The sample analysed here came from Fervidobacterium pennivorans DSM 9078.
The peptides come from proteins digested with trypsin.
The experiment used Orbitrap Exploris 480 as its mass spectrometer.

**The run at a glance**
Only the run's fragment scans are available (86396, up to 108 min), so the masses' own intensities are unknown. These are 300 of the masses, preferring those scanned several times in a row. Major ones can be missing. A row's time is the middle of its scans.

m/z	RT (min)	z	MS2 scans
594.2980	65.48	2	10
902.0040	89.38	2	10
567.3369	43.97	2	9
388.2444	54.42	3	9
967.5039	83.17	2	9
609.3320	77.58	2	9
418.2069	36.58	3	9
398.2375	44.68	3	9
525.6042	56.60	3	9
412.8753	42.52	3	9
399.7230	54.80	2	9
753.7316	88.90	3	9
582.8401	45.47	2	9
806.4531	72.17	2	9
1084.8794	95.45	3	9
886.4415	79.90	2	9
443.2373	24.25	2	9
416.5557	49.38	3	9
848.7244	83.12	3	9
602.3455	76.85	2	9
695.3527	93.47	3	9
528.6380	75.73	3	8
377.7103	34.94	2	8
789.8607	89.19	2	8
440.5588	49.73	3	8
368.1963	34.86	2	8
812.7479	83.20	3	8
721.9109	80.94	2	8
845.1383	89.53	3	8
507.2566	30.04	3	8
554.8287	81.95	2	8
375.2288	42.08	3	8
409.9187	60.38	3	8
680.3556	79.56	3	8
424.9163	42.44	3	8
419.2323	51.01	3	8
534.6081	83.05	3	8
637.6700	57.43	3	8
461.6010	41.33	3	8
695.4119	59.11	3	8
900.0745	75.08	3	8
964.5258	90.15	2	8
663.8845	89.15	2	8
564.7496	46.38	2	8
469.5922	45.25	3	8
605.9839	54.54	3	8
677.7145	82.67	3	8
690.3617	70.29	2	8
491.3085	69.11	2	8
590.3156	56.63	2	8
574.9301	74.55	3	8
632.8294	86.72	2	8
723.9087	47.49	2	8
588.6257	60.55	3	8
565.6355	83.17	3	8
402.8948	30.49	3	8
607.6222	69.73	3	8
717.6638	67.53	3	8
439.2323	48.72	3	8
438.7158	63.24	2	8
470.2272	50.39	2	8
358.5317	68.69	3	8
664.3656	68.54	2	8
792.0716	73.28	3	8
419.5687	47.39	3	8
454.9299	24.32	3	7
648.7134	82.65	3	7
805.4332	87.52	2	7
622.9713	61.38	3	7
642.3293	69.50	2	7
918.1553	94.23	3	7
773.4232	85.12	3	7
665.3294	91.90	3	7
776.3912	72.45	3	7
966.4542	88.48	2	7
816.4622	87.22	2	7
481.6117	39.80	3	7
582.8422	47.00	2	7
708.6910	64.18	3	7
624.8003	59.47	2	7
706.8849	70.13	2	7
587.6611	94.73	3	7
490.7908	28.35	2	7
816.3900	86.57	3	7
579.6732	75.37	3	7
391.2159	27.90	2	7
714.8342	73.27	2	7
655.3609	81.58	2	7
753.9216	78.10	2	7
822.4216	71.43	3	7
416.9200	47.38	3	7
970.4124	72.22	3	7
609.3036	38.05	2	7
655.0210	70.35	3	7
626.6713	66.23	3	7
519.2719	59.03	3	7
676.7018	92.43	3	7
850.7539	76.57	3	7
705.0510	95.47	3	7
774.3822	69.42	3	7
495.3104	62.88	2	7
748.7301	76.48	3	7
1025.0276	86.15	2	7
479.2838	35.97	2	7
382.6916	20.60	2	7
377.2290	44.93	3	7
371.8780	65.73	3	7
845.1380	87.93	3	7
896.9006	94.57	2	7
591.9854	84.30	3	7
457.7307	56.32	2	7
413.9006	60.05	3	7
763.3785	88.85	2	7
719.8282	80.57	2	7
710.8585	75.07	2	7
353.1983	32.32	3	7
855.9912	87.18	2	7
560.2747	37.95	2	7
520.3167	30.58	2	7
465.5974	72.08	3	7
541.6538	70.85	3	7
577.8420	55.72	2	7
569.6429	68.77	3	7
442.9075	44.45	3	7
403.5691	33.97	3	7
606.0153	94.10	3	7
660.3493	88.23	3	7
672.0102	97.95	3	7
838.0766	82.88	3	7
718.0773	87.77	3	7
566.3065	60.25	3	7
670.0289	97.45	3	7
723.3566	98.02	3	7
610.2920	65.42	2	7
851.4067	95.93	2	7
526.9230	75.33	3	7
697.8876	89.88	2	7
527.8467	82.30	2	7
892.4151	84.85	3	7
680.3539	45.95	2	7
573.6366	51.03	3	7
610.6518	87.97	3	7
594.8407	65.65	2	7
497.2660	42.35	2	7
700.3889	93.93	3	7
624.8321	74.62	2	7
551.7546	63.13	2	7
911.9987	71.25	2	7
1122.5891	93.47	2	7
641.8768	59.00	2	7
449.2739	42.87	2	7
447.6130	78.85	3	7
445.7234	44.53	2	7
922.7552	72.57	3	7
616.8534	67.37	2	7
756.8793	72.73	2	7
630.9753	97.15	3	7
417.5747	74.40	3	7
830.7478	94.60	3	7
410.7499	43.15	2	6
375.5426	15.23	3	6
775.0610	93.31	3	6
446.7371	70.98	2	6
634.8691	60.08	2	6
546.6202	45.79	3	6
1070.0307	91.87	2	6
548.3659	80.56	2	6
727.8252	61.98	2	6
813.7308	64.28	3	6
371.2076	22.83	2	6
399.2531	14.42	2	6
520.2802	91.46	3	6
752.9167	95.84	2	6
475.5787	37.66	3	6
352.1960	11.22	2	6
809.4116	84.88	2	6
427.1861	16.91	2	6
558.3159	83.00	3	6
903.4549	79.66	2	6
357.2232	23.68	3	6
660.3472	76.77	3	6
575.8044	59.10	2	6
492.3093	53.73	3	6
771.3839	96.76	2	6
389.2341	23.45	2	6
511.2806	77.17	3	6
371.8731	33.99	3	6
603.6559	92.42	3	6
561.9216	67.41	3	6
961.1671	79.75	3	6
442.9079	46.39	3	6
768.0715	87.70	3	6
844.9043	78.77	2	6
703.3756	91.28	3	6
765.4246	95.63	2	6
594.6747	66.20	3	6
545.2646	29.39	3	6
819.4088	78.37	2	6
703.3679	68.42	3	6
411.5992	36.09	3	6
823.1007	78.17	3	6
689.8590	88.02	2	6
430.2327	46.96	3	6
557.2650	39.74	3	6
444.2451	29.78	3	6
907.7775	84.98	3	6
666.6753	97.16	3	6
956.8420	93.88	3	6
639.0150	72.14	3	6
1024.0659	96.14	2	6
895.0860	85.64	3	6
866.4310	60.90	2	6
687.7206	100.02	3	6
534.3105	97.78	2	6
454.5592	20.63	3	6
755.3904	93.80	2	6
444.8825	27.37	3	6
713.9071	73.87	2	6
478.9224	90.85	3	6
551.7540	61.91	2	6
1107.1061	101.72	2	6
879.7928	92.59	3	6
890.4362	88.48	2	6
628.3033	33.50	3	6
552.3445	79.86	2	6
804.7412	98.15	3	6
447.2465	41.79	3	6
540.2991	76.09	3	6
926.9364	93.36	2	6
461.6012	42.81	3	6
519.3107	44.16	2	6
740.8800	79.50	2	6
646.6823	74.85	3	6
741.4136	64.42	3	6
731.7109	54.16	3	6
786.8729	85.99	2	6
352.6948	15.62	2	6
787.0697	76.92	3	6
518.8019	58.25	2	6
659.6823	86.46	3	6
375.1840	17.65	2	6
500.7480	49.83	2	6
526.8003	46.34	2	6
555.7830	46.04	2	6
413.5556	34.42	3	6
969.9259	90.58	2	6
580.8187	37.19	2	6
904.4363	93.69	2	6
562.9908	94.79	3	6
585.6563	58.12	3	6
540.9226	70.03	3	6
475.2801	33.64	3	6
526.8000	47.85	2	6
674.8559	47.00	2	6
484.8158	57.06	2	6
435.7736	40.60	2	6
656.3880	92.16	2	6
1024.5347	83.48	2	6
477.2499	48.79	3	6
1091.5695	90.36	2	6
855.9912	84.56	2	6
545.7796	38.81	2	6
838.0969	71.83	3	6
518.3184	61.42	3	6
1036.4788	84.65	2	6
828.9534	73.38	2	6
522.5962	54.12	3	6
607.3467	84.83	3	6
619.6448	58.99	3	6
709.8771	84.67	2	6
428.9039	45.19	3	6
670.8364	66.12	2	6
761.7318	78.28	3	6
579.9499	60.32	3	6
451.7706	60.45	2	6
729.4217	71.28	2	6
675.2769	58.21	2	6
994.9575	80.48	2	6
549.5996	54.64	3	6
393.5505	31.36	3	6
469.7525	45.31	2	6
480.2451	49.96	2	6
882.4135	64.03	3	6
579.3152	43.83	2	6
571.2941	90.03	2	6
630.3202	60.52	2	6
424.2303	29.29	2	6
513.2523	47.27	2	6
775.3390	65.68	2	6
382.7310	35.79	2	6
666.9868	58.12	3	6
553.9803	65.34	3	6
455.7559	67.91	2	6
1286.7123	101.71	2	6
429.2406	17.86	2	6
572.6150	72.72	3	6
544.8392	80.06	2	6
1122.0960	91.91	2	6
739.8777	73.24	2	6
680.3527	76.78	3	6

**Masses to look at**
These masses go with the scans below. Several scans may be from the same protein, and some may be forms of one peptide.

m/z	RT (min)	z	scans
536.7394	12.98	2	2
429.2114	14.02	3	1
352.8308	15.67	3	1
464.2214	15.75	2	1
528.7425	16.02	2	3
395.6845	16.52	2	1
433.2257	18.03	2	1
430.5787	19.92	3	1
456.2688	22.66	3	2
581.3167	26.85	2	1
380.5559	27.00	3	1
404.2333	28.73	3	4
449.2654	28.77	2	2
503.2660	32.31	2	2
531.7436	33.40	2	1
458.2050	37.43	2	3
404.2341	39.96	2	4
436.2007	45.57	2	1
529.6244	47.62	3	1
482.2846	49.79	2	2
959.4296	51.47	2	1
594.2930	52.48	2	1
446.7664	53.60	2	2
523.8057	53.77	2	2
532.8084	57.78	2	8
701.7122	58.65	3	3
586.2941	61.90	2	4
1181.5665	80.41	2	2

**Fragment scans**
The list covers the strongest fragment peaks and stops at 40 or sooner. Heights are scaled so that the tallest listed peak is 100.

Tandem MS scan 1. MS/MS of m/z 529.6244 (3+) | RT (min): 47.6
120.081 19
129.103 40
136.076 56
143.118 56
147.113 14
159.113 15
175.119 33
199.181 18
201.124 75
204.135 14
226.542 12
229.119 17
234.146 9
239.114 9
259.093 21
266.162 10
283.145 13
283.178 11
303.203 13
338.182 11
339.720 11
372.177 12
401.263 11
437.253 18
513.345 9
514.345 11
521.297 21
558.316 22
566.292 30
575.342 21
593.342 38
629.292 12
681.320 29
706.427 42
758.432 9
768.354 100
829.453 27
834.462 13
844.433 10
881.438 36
Peaks accounted for: 136.076 [imm. Y], 175.119 [y(1)+], 201.124 [internal IS], 229.119 [internal DL], 266.162 [b(2)+], 338.182 [y(2)+], 437.253 [y(3)+], 566.292 [y(4)+], 593.342 [b(5)+], 681.320 [y(5)+], 706.427 [b(6)+], 768.354 [y(6)+], 881.438 [y(7)+]
Proposed sequence: KHDLVIISDEVYR
ID confidence: 0.99
Lower-ranked matches: none
Protein: Aminotransferase (Ferpe_1560, H9UDN4)

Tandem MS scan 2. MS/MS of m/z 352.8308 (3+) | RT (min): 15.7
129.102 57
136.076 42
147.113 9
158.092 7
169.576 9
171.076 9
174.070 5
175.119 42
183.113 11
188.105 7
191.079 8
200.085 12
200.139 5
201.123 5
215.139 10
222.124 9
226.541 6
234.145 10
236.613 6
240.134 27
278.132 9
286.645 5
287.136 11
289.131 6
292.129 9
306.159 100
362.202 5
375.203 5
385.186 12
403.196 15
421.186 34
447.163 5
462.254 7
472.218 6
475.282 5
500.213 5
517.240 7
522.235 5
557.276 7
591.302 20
Peaks accounted for: 136.076 [imm. Y], 158.092 [y(1)-NH3+], 175.119 [y(1)+], 240.134 [b(2)-H2O+], 289.131 [y(2)-NH3+], 306.159 [y(2)+], 403.196 [b(3)-H2O+], 421.186 [y(3)+], 517.240 [b(4)-H2O+], 522.235 [y(4)+]
Proposed sequence: EKYNTDMR
ID confidence: 0.99
Lower-ranked matches: none
Protein: Glutamate dehydrogenase (Ferpe_1357, H9UD41)

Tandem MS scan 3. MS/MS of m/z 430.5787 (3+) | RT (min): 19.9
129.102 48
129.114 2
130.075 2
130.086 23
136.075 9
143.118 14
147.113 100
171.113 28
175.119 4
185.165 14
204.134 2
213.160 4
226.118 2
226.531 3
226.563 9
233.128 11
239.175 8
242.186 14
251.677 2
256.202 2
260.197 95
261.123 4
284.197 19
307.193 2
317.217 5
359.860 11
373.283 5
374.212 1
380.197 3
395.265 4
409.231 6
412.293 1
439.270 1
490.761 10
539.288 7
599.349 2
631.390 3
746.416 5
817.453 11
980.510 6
Peaks accounted for: 129.114 [imm. R], 136.075 [imm. Y], 175.119 [y(1)+], 185.165 [a(2)+], 213.160 [b(2)+], 251.677 [y(4)++], 307.193 [y(5)-H2O++], 359.860 [y(9)+++], 409.231 [y(7)++], 490.761 [y(8)++], 539.288 [y(9)++], 631.390 [y(5)+], 746.416 [y(6)+], 817.453 [y(7)+], 980.510 [y(8)+]
Proposed sequence: LVPYADEAKKR
ID confidence: 0.99
Lower-ranked matches: none
Protein: Aminotransferase (Ferpe_1560, H9UDN4)

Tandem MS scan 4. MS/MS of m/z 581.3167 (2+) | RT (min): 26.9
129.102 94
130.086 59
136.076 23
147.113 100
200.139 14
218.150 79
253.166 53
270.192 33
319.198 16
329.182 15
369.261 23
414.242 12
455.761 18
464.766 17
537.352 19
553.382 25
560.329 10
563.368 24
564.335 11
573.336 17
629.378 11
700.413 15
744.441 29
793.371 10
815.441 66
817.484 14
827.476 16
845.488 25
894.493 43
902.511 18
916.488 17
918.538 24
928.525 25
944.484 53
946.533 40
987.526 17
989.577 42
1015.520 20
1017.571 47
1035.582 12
Peaks accounted for: 129.102 [y(1)-H2O+], 130.086 [y(1)-NH3+], 136.076 [imm. Y], 147.113 [y(1)+], 200.139 [y(2)-H2O+], 218.150 [y(2)+], 253.166 [b(2)-NH3+], 270.192 [b(2)+], 329.182 [y(3)-H2O+], 369.261 [b(3)+], 629.378 [b(5)+], 700.413 [b(6)+], 793.371 [y(7)+], 815.441 [b(7)+], 916.488 [a(8)+], 944.484 [b(8)+], 987.526 [a(9)+], 1015.520 [b(9)+]
Proposed sequence: RLVPYADEAK
ID confidence: 0.99
Lower-ranked matches: none
Protein: Aminotransferase (Ferpe_1560, H9UDN4)

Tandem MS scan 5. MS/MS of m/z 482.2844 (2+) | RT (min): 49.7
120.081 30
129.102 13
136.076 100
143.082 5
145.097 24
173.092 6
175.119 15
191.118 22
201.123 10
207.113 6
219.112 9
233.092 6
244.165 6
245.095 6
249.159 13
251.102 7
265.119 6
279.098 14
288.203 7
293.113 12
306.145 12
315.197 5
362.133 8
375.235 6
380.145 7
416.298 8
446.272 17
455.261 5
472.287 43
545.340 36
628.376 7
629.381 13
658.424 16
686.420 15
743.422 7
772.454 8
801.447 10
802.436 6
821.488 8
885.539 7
Peaks accounted for: 136.076 [imm. Y], 143.082 [b(2)+], 175.119 [y(1)+], 306.145 [b(3)+], 375.235 [y(3)+], 446.272 [y(4)+], 545.340 [y(5)+], 658.424 [y(6)+], 821.488 [y(7)+]
Proposed sequence: AAYIVAISR
ID confidence: 0.99
Lower-ranked matches: none
Protein: Glutamate dehydrogenase (Ferpe_1357, H9UD41)

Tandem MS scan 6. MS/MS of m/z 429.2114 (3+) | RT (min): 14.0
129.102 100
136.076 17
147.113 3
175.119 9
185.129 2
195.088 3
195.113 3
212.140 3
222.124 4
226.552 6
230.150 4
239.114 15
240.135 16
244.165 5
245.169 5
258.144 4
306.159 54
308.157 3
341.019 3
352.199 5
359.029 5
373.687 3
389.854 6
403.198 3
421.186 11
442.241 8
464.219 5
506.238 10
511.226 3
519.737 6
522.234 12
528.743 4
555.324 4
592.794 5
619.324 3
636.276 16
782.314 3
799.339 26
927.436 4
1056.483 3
Compared with scan 2, this peptide measures about 229.14 Da heavier. Recurring here: scan 2's y(1)+, y(2)+, y(3)+ and y(4)+.
Peaks accounted for: 136.076 [imm. Y], 175.119 [y(1)+], 212.140 [b(2)-H2O+], 230.150 [b(2)+], 240.135 [internal KE-H2O], 258.144 [internal KE], 306.159 [y(2)+], 421.186 [y(3)+], 464.219 [y(7)++], 519.737 [y(8)-H2O++], 522.234 [y(4)+], 528.743 [y(8)++], 592.794 [y(9)++], 636.276 [y(5)+], 782.314 [y(6)-NH3+], 799.339 [y(6)+], 927.436 [y(7)+], 1056.483 [y(8)+]
Proposed sequence: TKEKYNTDMR
ID confidence: 0.99
Lower-ranked matches: none
Protein: Glutamate dehydrogenase (Ferpe_1357, H9UD41)

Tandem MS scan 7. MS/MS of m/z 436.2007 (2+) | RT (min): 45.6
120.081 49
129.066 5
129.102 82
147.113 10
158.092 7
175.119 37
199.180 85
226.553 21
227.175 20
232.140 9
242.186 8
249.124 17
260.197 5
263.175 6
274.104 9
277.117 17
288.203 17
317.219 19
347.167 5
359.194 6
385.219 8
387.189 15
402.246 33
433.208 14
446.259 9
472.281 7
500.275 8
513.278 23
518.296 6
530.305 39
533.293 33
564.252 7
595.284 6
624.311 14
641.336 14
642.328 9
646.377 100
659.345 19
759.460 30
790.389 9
Peaks accounted for: 120.081 [imm. F], 158.092 [y(1)-NH3+], 175.119 [y(1)+], 232.140 [y(2)+], 249.124 [a(2)+], 277.117 [b(2)+], 347.167 [y(3)+], 595.284 [y(5)+]
Proposed sequence: EFTFDGR
ID confidence: 0.95
Lower-ranked matches: none
Protein: Aminotransferase (Ferpe_1560, H9UDN4)
Likely also present: IKFEMEQNLR [z=3] - 242.186 [b(2)+], 288.203 [y(2)+], 402.246 [y(3)+], 518.296 [b(4)+], 530.305 [y(4)+], 659.345 [y(5)+], 790.389 [y(6)+]

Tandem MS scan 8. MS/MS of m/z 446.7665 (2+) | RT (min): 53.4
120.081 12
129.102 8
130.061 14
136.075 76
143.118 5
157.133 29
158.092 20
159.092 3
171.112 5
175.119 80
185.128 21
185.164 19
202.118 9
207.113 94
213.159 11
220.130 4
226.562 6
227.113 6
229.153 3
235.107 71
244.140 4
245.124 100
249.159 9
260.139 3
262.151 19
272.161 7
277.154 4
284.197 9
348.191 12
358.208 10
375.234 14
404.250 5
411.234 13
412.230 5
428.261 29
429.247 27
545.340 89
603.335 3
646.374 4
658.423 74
Compared with scan 5, this peptide measures about 71.04 Da lighter. The peaks in common include scan 5's y(1)+, y(3)+, y(5)+ and y(6)+. Moved by the same mass: that scan's b(3)+ to 235.107 (b(2)+ here).
Peaks accounted for: 136.075 [imm. Y], 143.118 [internal VA-CO], 157.133 [internal AI-CO], 158.092 [y(1)-NH3+], 171.112 [internal VA], 175.119 [y(1)+], 185.128 [internal AI], 185.164 [internal IV-CO], 207.113 [a(2)+], 213.159 [internal IV], 235.107 [b(2)+], 244.140 [y(2)-H2O+], 245.124 [y(2)-NH3+], 249.159 [internal YI-CO], 262.151 [y(2)+], 272.161 [internal AIS], 277.154 [internal YI], 284.197 [internal IVA], 348.191 [b(3)+], 358.208 [y(3)-NH3+], 375.234 [y(3)+], 428.261 [y(4)-H2O+], 429.247 [b(4)-H2O+], 545.340 [y(5)+], 658.423 [y(6)+]
Proposed sequence: AYIVAISR
ID confidence: 0.98
Lower-ranked matches: none
Protein: Glutamate dehydrogenase (Ferpe_1357, H9UD41)

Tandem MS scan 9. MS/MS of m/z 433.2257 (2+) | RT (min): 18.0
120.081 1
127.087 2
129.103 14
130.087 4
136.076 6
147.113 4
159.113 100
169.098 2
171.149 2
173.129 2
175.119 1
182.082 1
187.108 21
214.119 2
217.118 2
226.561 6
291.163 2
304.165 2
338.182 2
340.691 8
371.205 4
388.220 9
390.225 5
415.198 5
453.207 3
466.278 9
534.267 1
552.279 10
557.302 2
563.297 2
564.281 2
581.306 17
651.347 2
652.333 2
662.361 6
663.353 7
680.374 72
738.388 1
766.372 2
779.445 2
Peaks accounted for: none made
Proposed sequence: no peptide assigned
Part of the spectrum fits: SVVDRYK [z=2] - 147.113 [y(1)+], 187.108 [b(2)+], 466.278 [y(3)+], 557.302 [b(5)+], 581.306 [y(4)+], 680.374 [y(5)+], 779.445 [y(6)+]

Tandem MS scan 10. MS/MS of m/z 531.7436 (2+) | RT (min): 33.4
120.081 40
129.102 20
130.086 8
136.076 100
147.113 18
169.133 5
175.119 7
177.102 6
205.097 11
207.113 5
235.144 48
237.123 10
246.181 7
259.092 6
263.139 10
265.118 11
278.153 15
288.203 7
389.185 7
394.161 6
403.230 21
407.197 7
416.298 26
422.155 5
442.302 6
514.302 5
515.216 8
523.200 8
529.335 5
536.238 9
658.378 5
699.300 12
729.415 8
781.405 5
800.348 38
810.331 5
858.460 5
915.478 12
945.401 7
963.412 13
Peaks accounted for: 129.102 [y(1)-H2O+], 130.086 [y(1)-NH3+], 136.076 [imm. Y], 147.113 [y(1)+], 235.144 [a(2)+], 237.123 [internal YT-CO], 259.092 [internal EE], 263.139 [b(2)+], 265.118 [internal YT], 278.153 [y(2)+], 389.185 [y(3)-H2O+], 394.161 [internal TYE], 407.197 [y(3)+], 422.155 [internal YEE], 523.200 [internal TYEE], 536.238 [y(4)+], 699.300 [y(5)+], 800.348 [y(6)+], 945.401 [y(7)-H2O+], 963.412 [y(7)+]
Proposed sequence: VYTYEEMK
ID confidence: 0.99
Lower-ranked matches: none
Protein: Aminotransferase (Ferpe_1560, H9UDN4)

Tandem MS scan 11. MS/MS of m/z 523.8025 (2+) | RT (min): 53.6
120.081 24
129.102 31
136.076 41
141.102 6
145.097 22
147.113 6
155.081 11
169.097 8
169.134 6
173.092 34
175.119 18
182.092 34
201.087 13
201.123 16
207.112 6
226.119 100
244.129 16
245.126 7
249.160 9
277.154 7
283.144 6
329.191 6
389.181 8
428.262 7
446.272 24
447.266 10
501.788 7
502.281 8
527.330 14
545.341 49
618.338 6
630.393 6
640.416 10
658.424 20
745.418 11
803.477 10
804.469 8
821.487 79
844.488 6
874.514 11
Peaks accounted for: none made
Proposed sequence: none found

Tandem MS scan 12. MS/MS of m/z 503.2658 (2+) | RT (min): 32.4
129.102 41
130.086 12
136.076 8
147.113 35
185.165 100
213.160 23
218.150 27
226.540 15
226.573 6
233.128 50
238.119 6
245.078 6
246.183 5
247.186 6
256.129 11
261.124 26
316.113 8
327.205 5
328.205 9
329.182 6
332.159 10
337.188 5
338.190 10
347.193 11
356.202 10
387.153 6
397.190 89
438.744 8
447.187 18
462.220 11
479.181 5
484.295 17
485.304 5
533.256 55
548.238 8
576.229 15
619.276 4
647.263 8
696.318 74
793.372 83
Compared with scan 4, this peptide measures about 156.10 Da lighter. Shared peaks include scan 4's y(1)+, y(2)+ and y(7)+. Moved by the same mass: that scan's b(3)+ to 213.160 (b(2)+ here).
Peaks accounted for: 129.102 [y(1)-H2O+], 130.086 [y(1)-NH3+], 136.076 [imm. Y], 147.113 [y(1)+], 185.165 [a(2)+], 213.160 [b(2)+], 218.150 [y(2)+], 233.128 [internal PY-CO], 245.078 [internal DE], 261.124 [internal PY], 316.113 [internal ADE], 329.182 [y(3)-H2O+], 332.159 [internal PYA], 347.193 [y(3)+], 387.153 [internal ADEA], 397.190 [y(7)++], 447.187 [internal PYAD], 462.220 [y(4)+], 533.256 [y(5)+], 576.229 [internal PYADE], 647.263 [internal PYADEA], 696.318 [y(6)+], 793.372 [y(7)+]
Proposed sequence: LVPYADEAK
ID confidence: 0.99
Lower-ranked matches: none
Protein: Aminotransferase (Ferpe_1560, H9UDN4)

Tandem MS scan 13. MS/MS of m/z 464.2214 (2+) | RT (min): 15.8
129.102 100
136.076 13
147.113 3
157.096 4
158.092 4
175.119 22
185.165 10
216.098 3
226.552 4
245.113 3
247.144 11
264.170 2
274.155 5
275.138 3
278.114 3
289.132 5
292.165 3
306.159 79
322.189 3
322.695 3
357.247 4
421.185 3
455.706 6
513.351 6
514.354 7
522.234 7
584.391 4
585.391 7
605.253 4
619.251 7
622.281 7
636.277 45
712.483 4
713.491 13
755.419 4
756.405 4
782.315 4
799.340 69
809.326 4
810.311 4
Compared with scan 2, the neutral mass is about 129.04 Da lighter. Shared peaks include that scan's y(1)+, y(2)+, y(3)+ and y(4)+.
Peaks accounted for: 136.076 [imm. Y], 158.092 [y(1)-NH3+], 175.119 [y(1)+], 216.098 [internal NT], 264.170 [a(2)+], 274.155 [b(2)-H2O+], 275.138 [b(2)-NH3+], 278.114 [internal YN], 289.132 [y(2)-NH3+], 292.165 [b(2)+], 306.159 [y(2)+], 421.185 [y(3)+], 455.706 [precursor-NH3++], 522.234 [y(4)+], 605.253 [b(5)-NH3+], 619.251 [y(5)-NH3+], 622.281 [b(5)+], 636.277 [y(5)+], 782.315 [y(6)-NH3+], 799.340 [y(6)+]
Proposed sequence: KYNTDMR
ID confidence: 0.99
Lower-ranked matches: none
Protein: Glutamate dehydrogenase (Ferpe_1357, H9UD41)

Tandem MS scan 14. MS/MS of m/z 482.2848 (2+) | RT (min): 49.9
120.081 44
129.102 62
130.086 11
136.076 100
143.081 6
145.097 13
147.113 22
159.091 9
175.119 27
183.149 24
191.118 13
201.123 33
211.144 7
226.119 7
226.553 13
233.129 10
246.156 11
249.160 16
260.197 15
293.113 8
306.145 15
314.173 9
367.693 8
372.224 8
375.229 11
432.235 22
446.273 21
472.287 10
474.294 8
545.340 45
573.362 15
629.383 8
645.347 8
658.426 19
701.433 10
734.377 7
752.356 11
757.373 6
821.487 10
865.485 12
Same precursor as scan 5 and at about the same time. Recurring here: scan 5's b(2)+, b(3)+, y(1)+, y(4)+, y(5)+, y(6)+ and y(7)+.
Peaks accounted for: 136.076 [imm. Y], 143.081 [b(2)+], 175.119 [y(1)+], 306.145 [b(3)+], 446.273 [y(4)+], 545.340 [y(5)+], 658.426 [y(6)+], 821.487 [y(7)+]
Proposed sequence: AAYIVAISR
ID confidence: 0.99
Lower-ranked matches: none
Protein: Glutamate dehydrogenase (Ferpe_1357, H9UD41)

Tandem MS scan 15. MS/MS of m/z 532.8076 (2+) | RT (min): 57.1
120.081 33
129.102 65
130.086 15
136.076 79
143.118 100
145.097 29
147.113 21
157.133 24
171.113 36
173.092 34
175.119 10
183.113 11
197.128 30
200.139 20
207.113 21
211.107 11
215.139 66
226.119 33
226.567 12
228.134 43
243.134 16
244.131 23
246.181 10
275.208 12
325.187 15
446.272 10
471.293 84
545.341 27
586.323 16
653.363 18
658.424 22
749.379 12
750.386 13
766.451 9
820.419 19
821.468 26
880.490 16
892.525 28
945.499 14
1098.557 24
Relative to scan 14, the neutral mass is about 101.05 Da heavier. The peaks in common include scan 14's y(1)+, y(4)+, y(5)+ and y(6)+. Shifted by that mass: scan 14's b(2)+ to 244.131 (b(3)+ here).
Peaks accounted for: 136.076 [imm. Y], 145.097 [a(2)+], 173.092 [b(2)+], 175.119 [y(1)+], 226.119 [b(3)-H2O+], 244.131 [b(3)+], 446.272 [y(4)+], 545.341 [y(5)+], 658.424 [y(6)+], 892.525 [y(8)+]
Proposed sequence: TAAYIVAISR
ID confidence: 0.99
Lower-ranked matches: none
Protein: Glutamate dehydrogenase (Ferpe_1357, H9UD41)
Likely also present: GIVQVSMNLTNYKK [z=3] - 147.113 [y(1)+], 171.113 [b(2)+], 275.208 [y(2)+], 653.363 [y(5)+], 766.451 [y(6)+], 880.490 [y(7)+], 1098.557 [y(9)+]

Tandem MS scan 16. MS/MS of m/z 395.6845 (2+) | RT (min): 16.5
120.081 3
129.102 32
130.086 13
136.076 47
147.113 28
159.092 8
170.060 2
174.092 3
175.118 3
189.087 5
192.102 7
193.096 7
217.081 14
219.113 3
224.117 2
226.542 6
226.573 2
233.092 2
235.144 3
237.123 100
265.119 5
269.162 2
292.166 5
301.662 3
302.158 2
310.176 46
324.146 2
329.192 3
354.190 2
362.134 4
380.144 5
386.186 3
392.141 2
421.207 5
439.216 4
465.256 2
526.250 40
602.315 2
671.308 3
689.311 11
Peaks accounted for: none made
Proposed sequence: no confident match

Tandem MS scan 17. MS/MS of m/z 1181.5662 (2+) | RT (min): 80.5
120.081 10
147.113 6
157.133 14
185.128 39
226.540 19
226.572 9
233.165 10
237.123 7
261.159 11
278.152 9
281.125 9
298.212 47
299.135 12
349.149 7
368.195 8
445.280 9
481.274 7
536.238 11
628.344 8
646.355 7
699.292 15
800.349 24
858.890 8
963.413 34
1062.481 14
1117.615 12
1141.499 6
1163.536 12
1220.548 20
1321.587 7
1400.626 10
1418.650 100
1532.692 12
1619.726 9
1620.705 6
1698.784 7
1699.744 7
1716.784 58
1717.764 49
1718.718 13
Relative to scan 10, this peptide measures about 1299.65 Da heavier. The peaks in common include that scan's y(1)+, y(2)+, y(4)+, y(6)+ and y(7)+.
Peaks accounted for: 120.081 [imm. F], 147.113 [y(1)+], 157.133 [a(2)+], 185.128 [b(2)+], 233.165 [internal LF-CO], 261.159 [internal LF], 278.152 [y(2)+], 281.125 [internal SNP-H2O], 298.212 [b(3)+], 299.135 [internal SNP], 349.149 [internal FSN], 445.280 [b(4)+], 536.238 [y(4)+], 628.344 [b(6)-H2O+], 646.355 [b(6)+], 800.349 [y(6)+], 858.890 [y(15)++], 963.413 [y(7)+], 1062.481 [y(8)+], 1163.536 [y(9)+], 1220.548 [y(10)+], 1321.587 [y(11)+], 1400.626 [y(12)-H2O+], 1418.650 [y(12)+], 1532.692 [y(13)+], 1619.726 [y(14)+], 1699.744 [y(15)-NH3+], 1716.784 [y(15)+]
Proposed sequence: AILFSNPSNPTGTVYTYEEMK
ID confidence: 0.99
Lower-ranked matches: none
Protein: Aminotransferase (Ferpe_1560, H9UDN4)

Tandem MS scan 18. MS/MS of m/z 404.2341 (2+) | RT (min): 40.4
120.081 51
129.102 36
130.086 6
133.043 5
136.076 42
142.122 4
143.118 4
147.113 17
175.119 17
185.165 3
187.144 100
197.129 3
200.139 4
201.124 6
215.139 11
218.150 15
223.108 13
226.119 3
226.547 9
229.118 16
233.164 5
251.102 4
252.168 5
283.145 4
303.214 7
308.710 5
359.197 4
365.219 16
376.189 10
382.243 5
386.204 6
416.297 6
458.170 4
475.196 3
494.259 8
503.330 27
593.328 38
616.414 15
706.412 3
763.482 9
Peaks accounted for: 120.081 [imm. F], 129.102 [y(1)-H2O+], 130.086 [y(1)-NH3+], 147.113 [y(1)+], 187.144 [a(2)+], 197.129 [b(2)-H2O+], 200.139 [y(2)-H2O+], 201.124 [y(2)-NH3+], 215.139 [b(2)+], 218.150 [y(2)+], 229.118 [internal VE], 365.219 [y(3)+], 376.189 [internal VEF], 494.259 [y(4)+], 593.328 [y(5)+], 706.412 [y(6)+]
Proposed sequence: TIVEFAK
ID confidence: 0.99
Lower-ranked matches: none
Protein: Aminotransferase (Ferpe_1560, H9UDN4)

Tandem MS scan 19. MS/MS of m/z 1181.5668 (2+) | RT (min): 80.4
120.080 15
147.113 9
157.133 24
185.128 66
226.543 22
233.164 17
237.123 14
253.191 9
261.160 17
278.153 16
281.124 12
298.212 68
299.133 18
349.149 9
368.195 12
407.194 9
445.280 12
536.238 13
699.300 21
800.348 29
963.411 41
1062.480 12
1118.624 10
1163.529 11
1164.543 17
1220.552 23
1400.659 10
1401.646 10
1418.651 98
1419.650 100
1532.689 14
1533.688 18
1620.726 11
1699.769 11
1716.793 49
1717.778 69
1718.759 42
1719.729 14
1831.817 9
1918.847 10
The same precursor as scan 17 and at about the same time. Shared peaks include that scan's y(4)+, y(6)+, y(7)+, y(8)+, y(9)+, y(10)+, y(12)+ and y(13)+.
Peaks accounted for: 120.080 [imm. F], 147.113 [y(1)+], 157.133 [a(2)+], 185.128 [b(2)+], 233.164 [internal LF-CO], 261.160 [internal LF], 278.153 [y(2)+], 281.124 [internal SNP-H2O], 298.212 [b(3)+], 299.133 [internal SNP], 349.149 [internal FSN], 407.194 [y(3)+], 445.280 [b(4)+], 536.238 [y(4)+], 699.300 [y(5)+], 800.348 [y(6)+], 963.411 [y(7)+], 1062.480 [y(8)+], 1163.529 [y(9)+], 1220.552 [y(10)+], 1418.651 [y(12)+], 1419.650 [y(12)+ isotope], 1532.689 [y(13)+], 1533.688 [y(13)+ isotope]
Proposed sequence: AILFSNPSNPTGTVYTYEEMK
ID confidence: 0.99
Lower-ranked matches: none
Protein: Aminotransferase (Ferpe_1560, H9UDN4)

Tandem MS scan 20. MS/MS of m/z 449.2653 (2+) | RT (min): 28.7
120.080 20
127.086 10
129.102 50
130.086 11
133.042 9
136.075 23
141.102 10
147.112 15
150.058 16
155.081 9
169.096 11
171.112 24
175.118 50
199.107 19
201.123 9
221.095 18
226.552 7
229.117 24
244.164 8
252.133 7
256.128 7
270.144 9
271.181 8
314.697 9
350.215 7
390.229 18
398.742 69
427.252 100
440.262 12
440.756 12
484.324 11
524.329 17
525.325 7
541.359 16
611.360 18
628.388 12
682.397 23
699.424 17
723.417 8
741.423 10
Peaks accounted for: 141.102 [internal PA-CO], 169.096 [internal PA], 171.112 [a(2)+], 175.118 [y(1)+], 199.107 [b(2)+], 252.133 [b(3)-H2O+], 256.128 [internal PAS], 270.144 [b(3)+], 271.181 [y(4)++], 314.697 [y(5)++], 350.215 [y(6)++], 390.229 [y(7)-NH3++], 398.742 [y(7)++], 440.262 [precursor-H2O++], 440.756 [precursor-NH3++], 524.329 [y(4)-NH3+], 541.359 [y(4)+], 611.360 [y(5)-NH3+], 628.388 [y(5)+], 682.397 [y(6)-NH3+], 699.424 [y(6)+], 723.417 [b(7)+]
Proposed sequence: TPASPIRR
ID confidence: 0.99
Lower-ranked matches: none
Protein: Aminotransferase (Ferpe_1560, H9UDN4)

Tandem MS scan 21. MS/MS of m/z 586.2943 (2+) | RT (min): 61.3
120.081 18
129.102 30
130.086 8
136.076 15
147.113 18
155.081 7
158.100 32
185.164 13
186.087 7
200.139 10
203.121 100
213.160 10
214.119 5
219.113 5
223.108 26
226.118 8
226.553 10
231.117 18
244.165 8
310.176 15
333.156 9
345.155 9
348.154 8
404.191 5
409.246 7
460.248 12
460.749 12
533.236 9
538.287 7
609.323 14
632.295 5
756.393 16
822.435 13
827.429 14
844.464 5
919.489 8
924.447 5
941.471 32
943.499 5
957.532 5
Peaks accounted for: 120.081 [imm. F], 129.102 [y(1)-H2O+], 130.086 [y(1)-NH3+], 136.076 [imm. Y], 147.113 [y(1)+], 186.087 [internal NA], 203.121 [a(2)+], 214.119 [internal VN], 219.113 [internal AF], 231.117 [b(2)+], 310.176 [y(2)+], 333.156 [internal NAF], 345.155 [b(3)+], 348.154 [internal FAE], 404.191 [internal NAFA], 409.246 [y(3)+], 538.287 [y(4)+], 609.323 [y(5)+], 756.393 [y(6)+], 827.429 [y(7)+], 924.447 [y(8)-NH3+], 941.471 [y(8)+]
Proposed sequence: MVNAFAEVYK
ID confidence: 0.99
Lower-ranked matches: none
Protein: Glutamate dehydrogenase (Ferpe_1357, H9UD41)

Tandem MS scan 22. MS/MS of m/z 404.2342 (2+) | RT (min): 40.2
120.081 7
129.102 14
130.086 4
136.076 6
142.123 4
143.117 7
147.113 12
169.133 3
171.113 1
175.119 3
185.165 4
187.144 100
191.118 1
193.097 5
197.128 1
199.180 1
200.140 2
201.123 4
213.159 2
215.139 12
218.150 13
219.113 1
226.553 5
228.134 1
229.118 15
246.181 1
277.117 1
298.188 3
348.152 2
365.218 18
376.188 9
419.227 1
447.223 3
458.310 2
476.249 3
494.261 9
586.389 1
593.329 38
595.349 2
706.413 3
The same precursor as scan 18 and at about the same time. Recurring here: that scan's b(2)+, y(1)+, y(2)+, y(3)+, y(4)+, y(5)+ and y(6)+.
Peaks accounted for: 120.081 [imm. F], 129.102 [y(1)-H2O+], 130.086 [y(1)-NH3+], 147.113 [y(1)+], 185.165 [internal IV-CO], 187.144 [a(2)+], 191.118 [internal FA-CO], 197.128 [b(2)-H2O+], 200.140 [y(2)-H2O+], 201.123 [y(2)-NH3+], 213.159 [internal IV], 215.139 [b(2)+], 218.150 [y(2)+], 219.113 [internal FA], 229.118 [internal VE], 277.117 [internal EF], 348.152 [internal EFA], 365.218 [y(3)+], 376.188 [internal VEF], 447.223 [internal VEFA], 476.249 [y(4)-H2O+], 494.261 [y(4)+], 593.329 [y(5)+], 706.413 [y(6)+]
Proposed sequence: TIVEFAK
ID confidence: 0.99
Lower-ranked matches: none
Protein: Aminotransferase (Ferpe_1560, H9UDN4)

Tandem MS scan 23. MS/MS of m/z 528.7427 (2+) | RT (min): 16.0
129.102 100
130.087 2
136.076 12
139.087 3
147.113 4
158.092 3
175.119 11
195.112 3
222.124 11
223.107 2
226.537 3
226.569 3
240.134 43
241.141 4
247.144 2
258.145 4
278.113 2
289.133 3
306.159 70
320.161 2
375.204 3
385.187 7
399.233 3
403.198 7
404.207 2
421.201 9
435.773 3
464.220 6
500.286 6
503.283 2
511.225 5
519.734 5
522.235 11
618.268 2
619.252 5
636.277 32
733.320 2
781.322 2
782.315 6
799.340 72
The same neutral mass as scan 2, at another charge and at about the same time. The peaks in common include scan 2's y(1)+, y(2)+ and y(4)+.
Peaks accounted for: 136.076 [imm. Y], 158.092 [y(1)-NH3+], 175.119 [y(1)+], 240.134 [b(2)-H2O+], 258.145 [b(2)+], 278.113 [internal YN], 289.133 [y(2)-NH3+], 306.159 [y(2)+], 403.198 [b(3)-H2O+], 464.220 [y(7)++], 519.734 [precursor-H2O++], 522.235 [y(4)+], 618.268 [y(5)-H2O+], 619.252 [y(5)-NH3+], 636.277 [y(5)+], 733.320 [b(6)-H2O+], 781.322 [y(6)-H2O+], 782.315 [y(6)-NH3+], 799.340 [y(6)+]
Proposed sequence: EKYNTDMR
ID confidence: 0.99
Lower-ranked matches: none
Protein: Glutamate dehydrogenase (Ferpe_1357, H9UD41)

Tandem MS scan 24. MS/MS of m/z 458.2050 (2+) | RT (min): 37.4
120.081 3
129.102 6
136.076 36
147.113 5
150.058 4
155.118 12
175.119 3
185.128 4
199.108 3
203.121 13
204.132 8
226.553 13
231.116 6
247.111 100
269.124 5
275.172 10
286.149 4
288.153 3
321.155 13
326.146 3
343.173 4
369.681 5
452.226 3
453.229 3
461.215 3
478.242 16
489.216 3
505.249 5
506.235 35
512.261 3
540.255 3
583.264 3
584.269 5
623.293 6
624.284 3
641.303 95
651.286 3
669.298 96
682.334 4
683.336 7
Peaks accounted for: 136.076 [imm. Y], 150.058 [y(1)+], 247.111 [y(2)+], 269.124 [b(2)-NH3+], 286.149 [b(2)+], 326.146 [b(3)-NH3+], 343.173 [b(3)+], 478.242 [a(4)+], 506.235 [b(4)+], 540.255 [internal RGYY], 641.303 [a(5)+], 651.286 [b(5)-H2O+], 669.298 [b(5)+]
Proposed sequence: ERGYYPM
ID confidence: 0.99
Lower-ranked matches: none
Protein: Glutamate dehydrogenase (Ferpe_1357, H9UD41)
Likely also present: VMVMYGGR [z=2] - 175.119 [y(1)+], 231.116 [b(2)+], 452.226 [y(4)+], 583.264 [y(5)+], 624.284 [b(5)+], 682.334 [y(6)+]

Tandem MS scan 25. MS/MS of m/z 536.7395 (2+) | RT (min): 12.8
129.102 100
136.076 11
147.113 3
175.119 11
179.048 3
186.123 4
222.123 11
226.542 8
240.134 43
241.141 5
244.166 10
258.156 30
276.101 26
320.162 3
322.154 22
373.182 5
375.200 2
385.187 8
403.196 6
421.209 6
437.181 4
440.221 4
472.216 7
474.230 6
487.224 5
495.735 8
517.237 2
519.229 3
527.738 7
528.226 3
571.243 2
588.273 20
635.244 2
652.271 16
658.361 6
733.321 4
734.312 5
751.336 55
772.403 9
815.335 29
Against scan 23, this peptide measures about 15.99 Da heavier. Recurring here: that scan's y(1)+. Moved by the same mass, divided by the ion's charge: that scan's y(2)+ to 322.154, y(5)+ to 652.271, y(6)+ to 815.335, y(7)++ to 472.216.
Peaks accounted for: 136.076 [imm. Y], 175.119 [y(1)+], 240.134 [b(2)-H2O+], 258.156 [y(2)-CH4SO+], 322.154 [y(2)+], 373.182 [y(3)-CH4SO+], 403.196 [b(3)-H2O+], 421.209 [b(3)+], 437.181 [y(3)+], 440.221 [y(7)-CH4SO++], 472.216 [y(7)++], 474.230 [y(4)-CH4SO+], 517.237 [b(4)-H2O+], 527.738 [precursor-H2O++], 528.226 [precursor-NH3++], 588.273 [y(5)-CH4SO+], 635.244 [y(5)-NH3+], 652.271 [y(5)+], 733.321 [b(6)-H2O+], 751.336 [y(6)-CH4SO+], 815.335 [y(6)+]
Proposed sequence: EKYNTDM[+15.9949]R
ID confidence: 0.99
Lower-ranked matches: none
Protein: Glutamate dehydrogenase (Ferpe_1357, H9UD41)

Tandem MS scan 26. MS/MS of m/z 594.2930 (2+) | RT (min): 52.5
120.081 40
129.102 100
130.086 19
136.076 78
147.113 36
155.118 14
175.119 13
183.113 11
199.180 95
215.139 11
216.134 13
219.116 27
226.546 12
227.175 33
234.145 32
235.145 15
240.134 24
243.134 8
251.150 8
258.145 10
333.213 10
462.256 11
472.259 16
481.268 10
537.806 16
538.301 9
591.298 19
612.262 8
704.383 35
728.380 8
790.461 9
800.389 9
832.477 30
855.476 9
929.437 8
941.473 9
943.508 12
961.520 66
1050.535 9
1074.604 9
Peaks accounted for: 120.081 [imm. F], 129.102 [y(1)-H2O+], 130.086 [y(1)-NH3+], 136.076 [imm. Y], 147.113 [y(1)+], 183.113 [b(2)-CH4SO+], 219.116 [a(2)+], 941.473 [y(8)+]
Proposed sequence: M[+15.9949]VNAFAEVYK
ID confidence: 0.35
Lower-ranked matches: none
Protein: Glutamate dehydrogenase (Ferpe_1357, H9UD41), if the peptide is right

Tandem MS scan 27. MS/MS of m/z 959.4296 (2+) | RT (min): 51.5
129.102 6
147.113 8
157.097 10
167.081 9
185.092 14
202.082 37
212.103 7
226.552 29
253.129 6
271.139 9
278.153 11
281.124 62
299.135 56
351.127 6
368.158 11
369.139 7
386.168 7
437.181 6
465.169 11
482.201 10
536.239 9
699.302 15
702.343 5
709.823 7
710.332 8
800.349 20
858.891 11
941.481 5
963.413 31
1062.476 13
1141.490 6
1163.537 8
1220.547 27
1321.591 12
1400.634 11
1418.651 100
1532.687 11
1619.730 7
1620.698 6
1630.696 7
Compared with scan 17, the neutral mass is about 444.27 Da lighter. The peaks in common include that scan's y(8)+, y(9)+, y(10)+, y(11)+, y(12)+, y(13)+, y(14)+ and y(15)++. Moved by the same mass: scan 17's b(6)+ to 202.082 (b(2)+ here).
Peaks accounted for: 129.102 [y(1)-H2O+], 147.113 [y(1)+], 157.097 [internal PS-CO], 167.081 [internal PS-H2O], 185.092 [internal PS], 202.082 [b(2)+], 212.103 [internal NP], 271.139 [a(3)+], 278.153 [y(2)+], 281.124 [b(3)-H2O+], 299.135 [b(3)+], 368.158 [b(4)-H2O+], 369.139 [b(4)-NH3+], 386.168 [b(4)+], 482.201 [b(5)-H2O+], 536.239 [y(4)+], 699.302 [y(5)+], 709.823 [y(12)++], 800.349 [y(6)+], 858.891 [y(15)++], 963.413 [y(7)+], 1062.476 [y(8)+], 1163.537 [y(9)+], 1220.547 [y(10)+], 1321.591 [y(11)+], 1400.634 [y(12)-H2O+], 1418.651 [y(12)+], 1532.687 [y(13)+], 1619.730 [y(14)+]
Proposed sequence: SNPSNPTGTVYTYEEMK
ID confidence: 0.99
Lower-ranked matches: none
Protein: Aminotransferase (Ferpe_1560, H9UDN4)

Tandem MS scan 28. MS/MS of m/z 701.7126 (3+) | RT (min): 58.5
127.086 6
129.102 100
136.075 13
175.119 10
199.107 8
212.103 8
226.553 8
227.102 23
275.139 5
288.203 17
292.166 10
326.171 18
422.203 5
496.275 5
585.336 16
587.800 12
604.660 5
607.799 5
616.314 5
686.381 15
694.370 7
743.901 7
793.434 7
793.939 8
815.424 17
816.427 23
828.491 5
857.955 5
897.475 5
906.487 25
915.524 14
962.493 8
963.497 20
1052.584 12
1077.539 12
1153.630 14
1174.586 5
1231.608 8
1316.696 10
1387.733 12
Peaks accounted for: 136.075 [imm. Y], 175.119 [y(1)+], 275.139 [b(2)-NH3+], 288.203 [y(2)+], 292.166 [b(2)+], 326.171 [internal PEV], 496.275 [internal PEVVA], 604.660 [y(16)+++], 694.370 [y(12)++], 743.901 [y(13)++], 793.434 [y(14)++], 793.939 [y(14)++ isotope], 828.491 [y(7)+], 857.955 [y(15)++], 897.475 [y(16)-H2O++], 906.487 [y(16)++], 915.524 [y(8)+], 1052.584 [y(9)+], 1153.630 [y(10)+], 1316.696 [y(11)+], 1387.733 [y(12)+]
Proposed sequence: YKPEVVAYTHSQGLLELR
ID confidence: 0.99
Lower-ranked matches: none
Protein: Aminotransferase (Ferpe_1560, H9UDN4)

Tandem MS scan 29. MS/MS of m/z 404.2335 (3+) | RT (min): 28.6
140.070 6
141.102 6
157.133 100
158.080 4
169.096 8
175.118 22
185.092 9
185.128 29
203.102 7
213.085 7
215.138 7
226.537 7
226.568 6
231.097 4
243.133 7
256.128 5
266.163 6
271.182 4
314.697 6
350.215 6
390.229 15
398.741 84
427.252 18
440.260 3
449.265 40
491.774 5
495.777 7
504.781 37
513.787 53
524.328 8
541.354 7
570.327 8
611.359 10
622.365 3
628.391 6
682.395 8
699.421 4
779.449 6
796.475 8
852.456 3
Compared with scan 20, this peptide measures about 313.16 Da heavier. Recurring here: scan 20's y(1)+, y(4)+, y(4)++, y(5)+, y(5)++, y(6)+, y(6)++ and y(7)++.
Peaks accounted for: 141.102 [internal PA-CO], 157.133 [a(2)+], 169.096 [internal PA], 175.118 [y(1)+], 185.092 [internal SP], 185.128 [b(2)+], 203.102 [internal ET-CO], 213.085 [internal ET-H2O], 215.138 [internal LE-CO], 231.097 [internal ET], 243.133 [internal LE], 256.128 [internal PAS], 271.182 [y(4)++], 314.697 [y(5)++], 350.215 [y(6)++], 390.229 [y(7)-NH3++], 398.741 [y(7)++], 440.260 [y(8)-H2O++], 449.265 [y(8)++], 504.781 [y(9)-H2O++], 513.787 [y(9)++], 524.328 [y(4)-NH3+], 541.354 [y(4)+], 570.327 [y(10)++], 611.359 [y(5)-NH3+], 622.365 [internal PASPIR], 628.391 [y(5)+], 682.395 [y(6)-NH3+], 699.421 [y(6)+], 779.449 [y(7)-NH3+], 796.475 [y(7)+]
Proposed sequence: ALETPASPIRR
ID confidence: 0.99
Lower-ranked matches: none
Protein: Aminotransferase (Ferpe_1560, H9UDN4)

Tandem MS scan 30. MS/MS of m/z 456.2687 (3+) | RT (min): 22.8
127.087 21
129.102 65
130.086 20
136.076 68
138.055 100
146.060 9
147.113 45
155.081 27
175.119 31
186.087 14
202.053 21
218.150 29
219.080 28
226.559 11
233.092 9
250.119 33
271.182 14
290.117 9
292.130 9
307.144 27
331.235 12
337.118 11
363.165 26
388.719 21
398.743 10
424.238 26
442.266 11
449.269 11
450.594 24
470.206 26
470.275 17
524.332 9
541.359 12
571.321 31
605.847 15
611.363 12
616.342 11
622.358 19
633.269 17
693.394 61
Relative to scan 29, the neutral mass is about 156.11 Da heavier. Recurring here: that scan's y(1)+, y(4)+, y(4)++, y(7)++ and y(8)++.
Peaks accounted for: 175.119 [y(1)+], 271.182 [y(4)++], 398.743 [y(7)++], 449.269 [y(8)++], 450.594 [precursor-NH3+++], 470.275 [b(4)+], 524.332 [y(4)-NH3+], 541.359 [y(4)+], 571.321 [b(5)+], 605.847 [y(11)++], 611.363 [y(5)-NH3+]
Proposed sequence: RALETPASPIRR
ID confidence: 0.90
Lower-ranked matches: none
Protein: Aminotransferase (Ferpe_1560, H9UDN4)
Likely also present: AM[+15.9949]AYQIAK [z=2] - 147.113 [y(1)+], 218.150 [y(2)+], 219.080 [b(2)+], 290.117 [b(3)+], 331.235 [y(3)+], 622.358 [y(5)+], 693.394 [y(6)+]

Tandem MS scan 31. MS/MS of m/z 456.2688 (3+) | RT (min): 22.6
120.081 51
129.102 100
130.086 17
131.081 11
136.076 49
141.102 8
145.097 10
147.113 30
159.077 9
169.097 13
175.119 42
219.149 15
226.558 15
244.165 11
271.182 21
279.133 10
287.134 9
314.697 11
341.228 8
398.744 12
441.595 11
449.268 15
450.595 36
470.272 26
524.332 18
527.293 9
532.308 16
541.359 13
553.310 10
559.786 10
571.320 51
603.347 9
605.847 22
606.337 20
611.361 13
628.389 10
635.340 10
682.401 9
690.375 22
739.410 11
The same precursor as scan 30 and at about the same time. Shared peaks include that scan's b(4)+, b(5)+, y(1)+, y(4)+, y(4)++, y(7)++, y(8)++ and y(11)++.
Peaks accounted for: 131.081 [internal AS-CO], 141.102 [internal PA-CO], 159.077 [internal AS], 169.097 [internal PA], 175.119 [y(1)+], 271.182 [y(4)++], 314.697 [y(5)++], 341.228 [b(3)+], 398.744 [y(7)++], 449.268 [y(8)++], 450.595 [precursor-NH3+++], 470.272 [b(4)+], 524.332 [y(4)-NH3+], 541.359 [y(4)+], 553.310 [b(5)-H2O+], 571.320 [b(5)+], 605.847 [y(11)++], 611.361 [y(5)-NH3+], 628.389 [y(5)+], 682.401 [y(6)-NH3+], 739.410 [b(7)+]
Proposed sequence: RALETPASPIRR
ID confidence: 0.99
Lower-ranked matches: none
Protein: Aminotransferase (Ferpe_1560, H9UDN4)

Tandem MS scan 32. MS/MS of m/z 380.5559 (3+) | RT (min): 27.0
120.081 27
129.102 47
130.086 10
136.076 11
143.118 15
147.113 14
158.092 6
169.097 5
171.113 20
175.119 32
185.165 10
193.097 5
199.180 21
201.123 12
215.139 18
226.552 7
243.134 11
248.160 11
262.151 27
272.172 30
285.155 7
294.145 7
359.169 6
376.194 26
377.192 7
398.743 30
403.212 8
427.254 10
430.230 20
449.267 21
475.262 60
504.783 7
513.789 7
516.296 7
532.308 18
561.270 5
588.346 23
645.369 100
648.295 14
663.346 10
Compared with scan 29, this peptide measures about 71.03 Da lighter. The peaks in common include that scan's y(1)+, y(7)++, y(8)++ and y(9)++.
Peaks accounted for: 158.092 [y(1)-NH3+], 175.119 [y(1)+], 215.139 [a(2)+], 243.134 [b(2)+], 398.743 [y(7)++], 449.267 [y(8)++], 504.783 [y(9)-H2O++], 513.789 [y(9)++]
Proposed sequence: LETPASPIRR
ID confidence: 0.80
Lower-ranked matches: none
Protein: Aminotransferase (Ferpe_1560, H9UDN4), if the peptide is right

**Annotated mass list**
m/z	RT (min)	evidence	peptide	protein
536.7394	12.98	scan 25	EKYNTDM[+15.9949]R	Glutamate dehydrogenase (H9UD41)
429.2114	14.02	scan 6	TKEKYNTDMR	Glutamate dehydrogenase (H9UD41)
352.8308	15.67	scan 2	EKYNTDMR	Glutamate dehydrogenase (H9UD41)
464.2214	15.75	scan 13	KYNTDMR	Glutamate dehydrogenase (H9UD41)
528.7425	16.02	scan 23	EKYNTDMR	Glutamate dehydrogenase (H9UD41)
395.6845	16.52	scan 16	unknown	-
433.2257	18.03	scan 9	unknown	-
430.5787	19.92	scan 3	LVPYADEAKKR	Aminotransferase (H9UDN4)
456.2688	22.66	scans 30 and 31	RALETPASPIRR	Aminotransferase (H9UDN4)
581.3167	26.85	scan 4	RLVPYADEAK	Aminotransferase (H9UDN4)
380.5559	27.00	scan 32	LETPASPIRR (uncertain)	Aminotransferase (H9UDN4), if the peptide is right
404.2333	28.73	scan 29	ALETPASPIRR	Aminotransferase (H9UDN4)
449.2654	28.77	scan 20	TPASPIRR	Aminotransferase (H9UDN4)
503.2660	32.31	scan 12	LVPYADEAK	Aminotransferase (H9UDN4)
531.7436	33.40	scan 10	VYTYEEMK	Aminotransferase (H9UDN4)
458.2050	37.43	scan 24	ERGYYPM	Glutamate dehydrogenase (H9UD41)
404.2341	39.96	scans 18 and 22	TIVEFAK	Aminotransferase (H9UDN4)
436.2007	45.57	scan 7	EFTFDGR	Aminotransferase (H9UDN4)
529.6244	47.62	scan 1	KHDLVIISDEVYR	Aminotransferase (H9UDN4)
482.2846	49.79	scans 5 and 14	AAYIVAISR	Glutamate dehydrogenase (H9UD41)
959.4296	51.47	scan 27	SNPSNPTGTVYTYEEMK	Aminotransferase (H9UDN4)
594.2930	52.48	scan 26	M[+15.9949]VNAFAEVYK (only a guess)	Glutamate dehydrogenase (H9UD41), if the peptide is right
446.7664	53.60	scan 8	AYIVAISR	Glutamate dehydrogenase (H9UD41)
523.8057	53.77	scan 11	unknown	-
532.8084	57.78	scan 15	TAAYIVAISR	Glutamate dehydrogenase (H9UD41)
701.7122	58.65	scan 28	YKPEVVAYTHSQGLLELR	Aminotransferase (H9UDN4)
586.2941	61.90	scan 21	MVNAFAEVYK	Glutamate dehydrogenase (H9UD41)
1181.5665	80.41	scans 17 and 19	AILFSNPSNPTGTVYTYEEMK	Aminotransferase (H9UDN4)

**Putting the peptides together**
- Scans 1, 3, 4, 7, 10, 12, 17, 18, 19, 20, 22, 27, 28, 29, 30 and 31: 13 peptides of Aminotransferase (Ferpe_1560, H9UDN4). These scans cover residues 8-30, 57-74 and 167-214 of its 399 residues. Scan 32 may belong here too.
- Scans 2, 5, 6, 8, 13, 14, 15, 21, 23, 24 and 25: 8 peptides of Glutamate dehydrogenase (Ferpe_1357, H9UD41). These scans cover residues 385-414 and 421-427 of its 427 residues. Scan 26 may belong here too.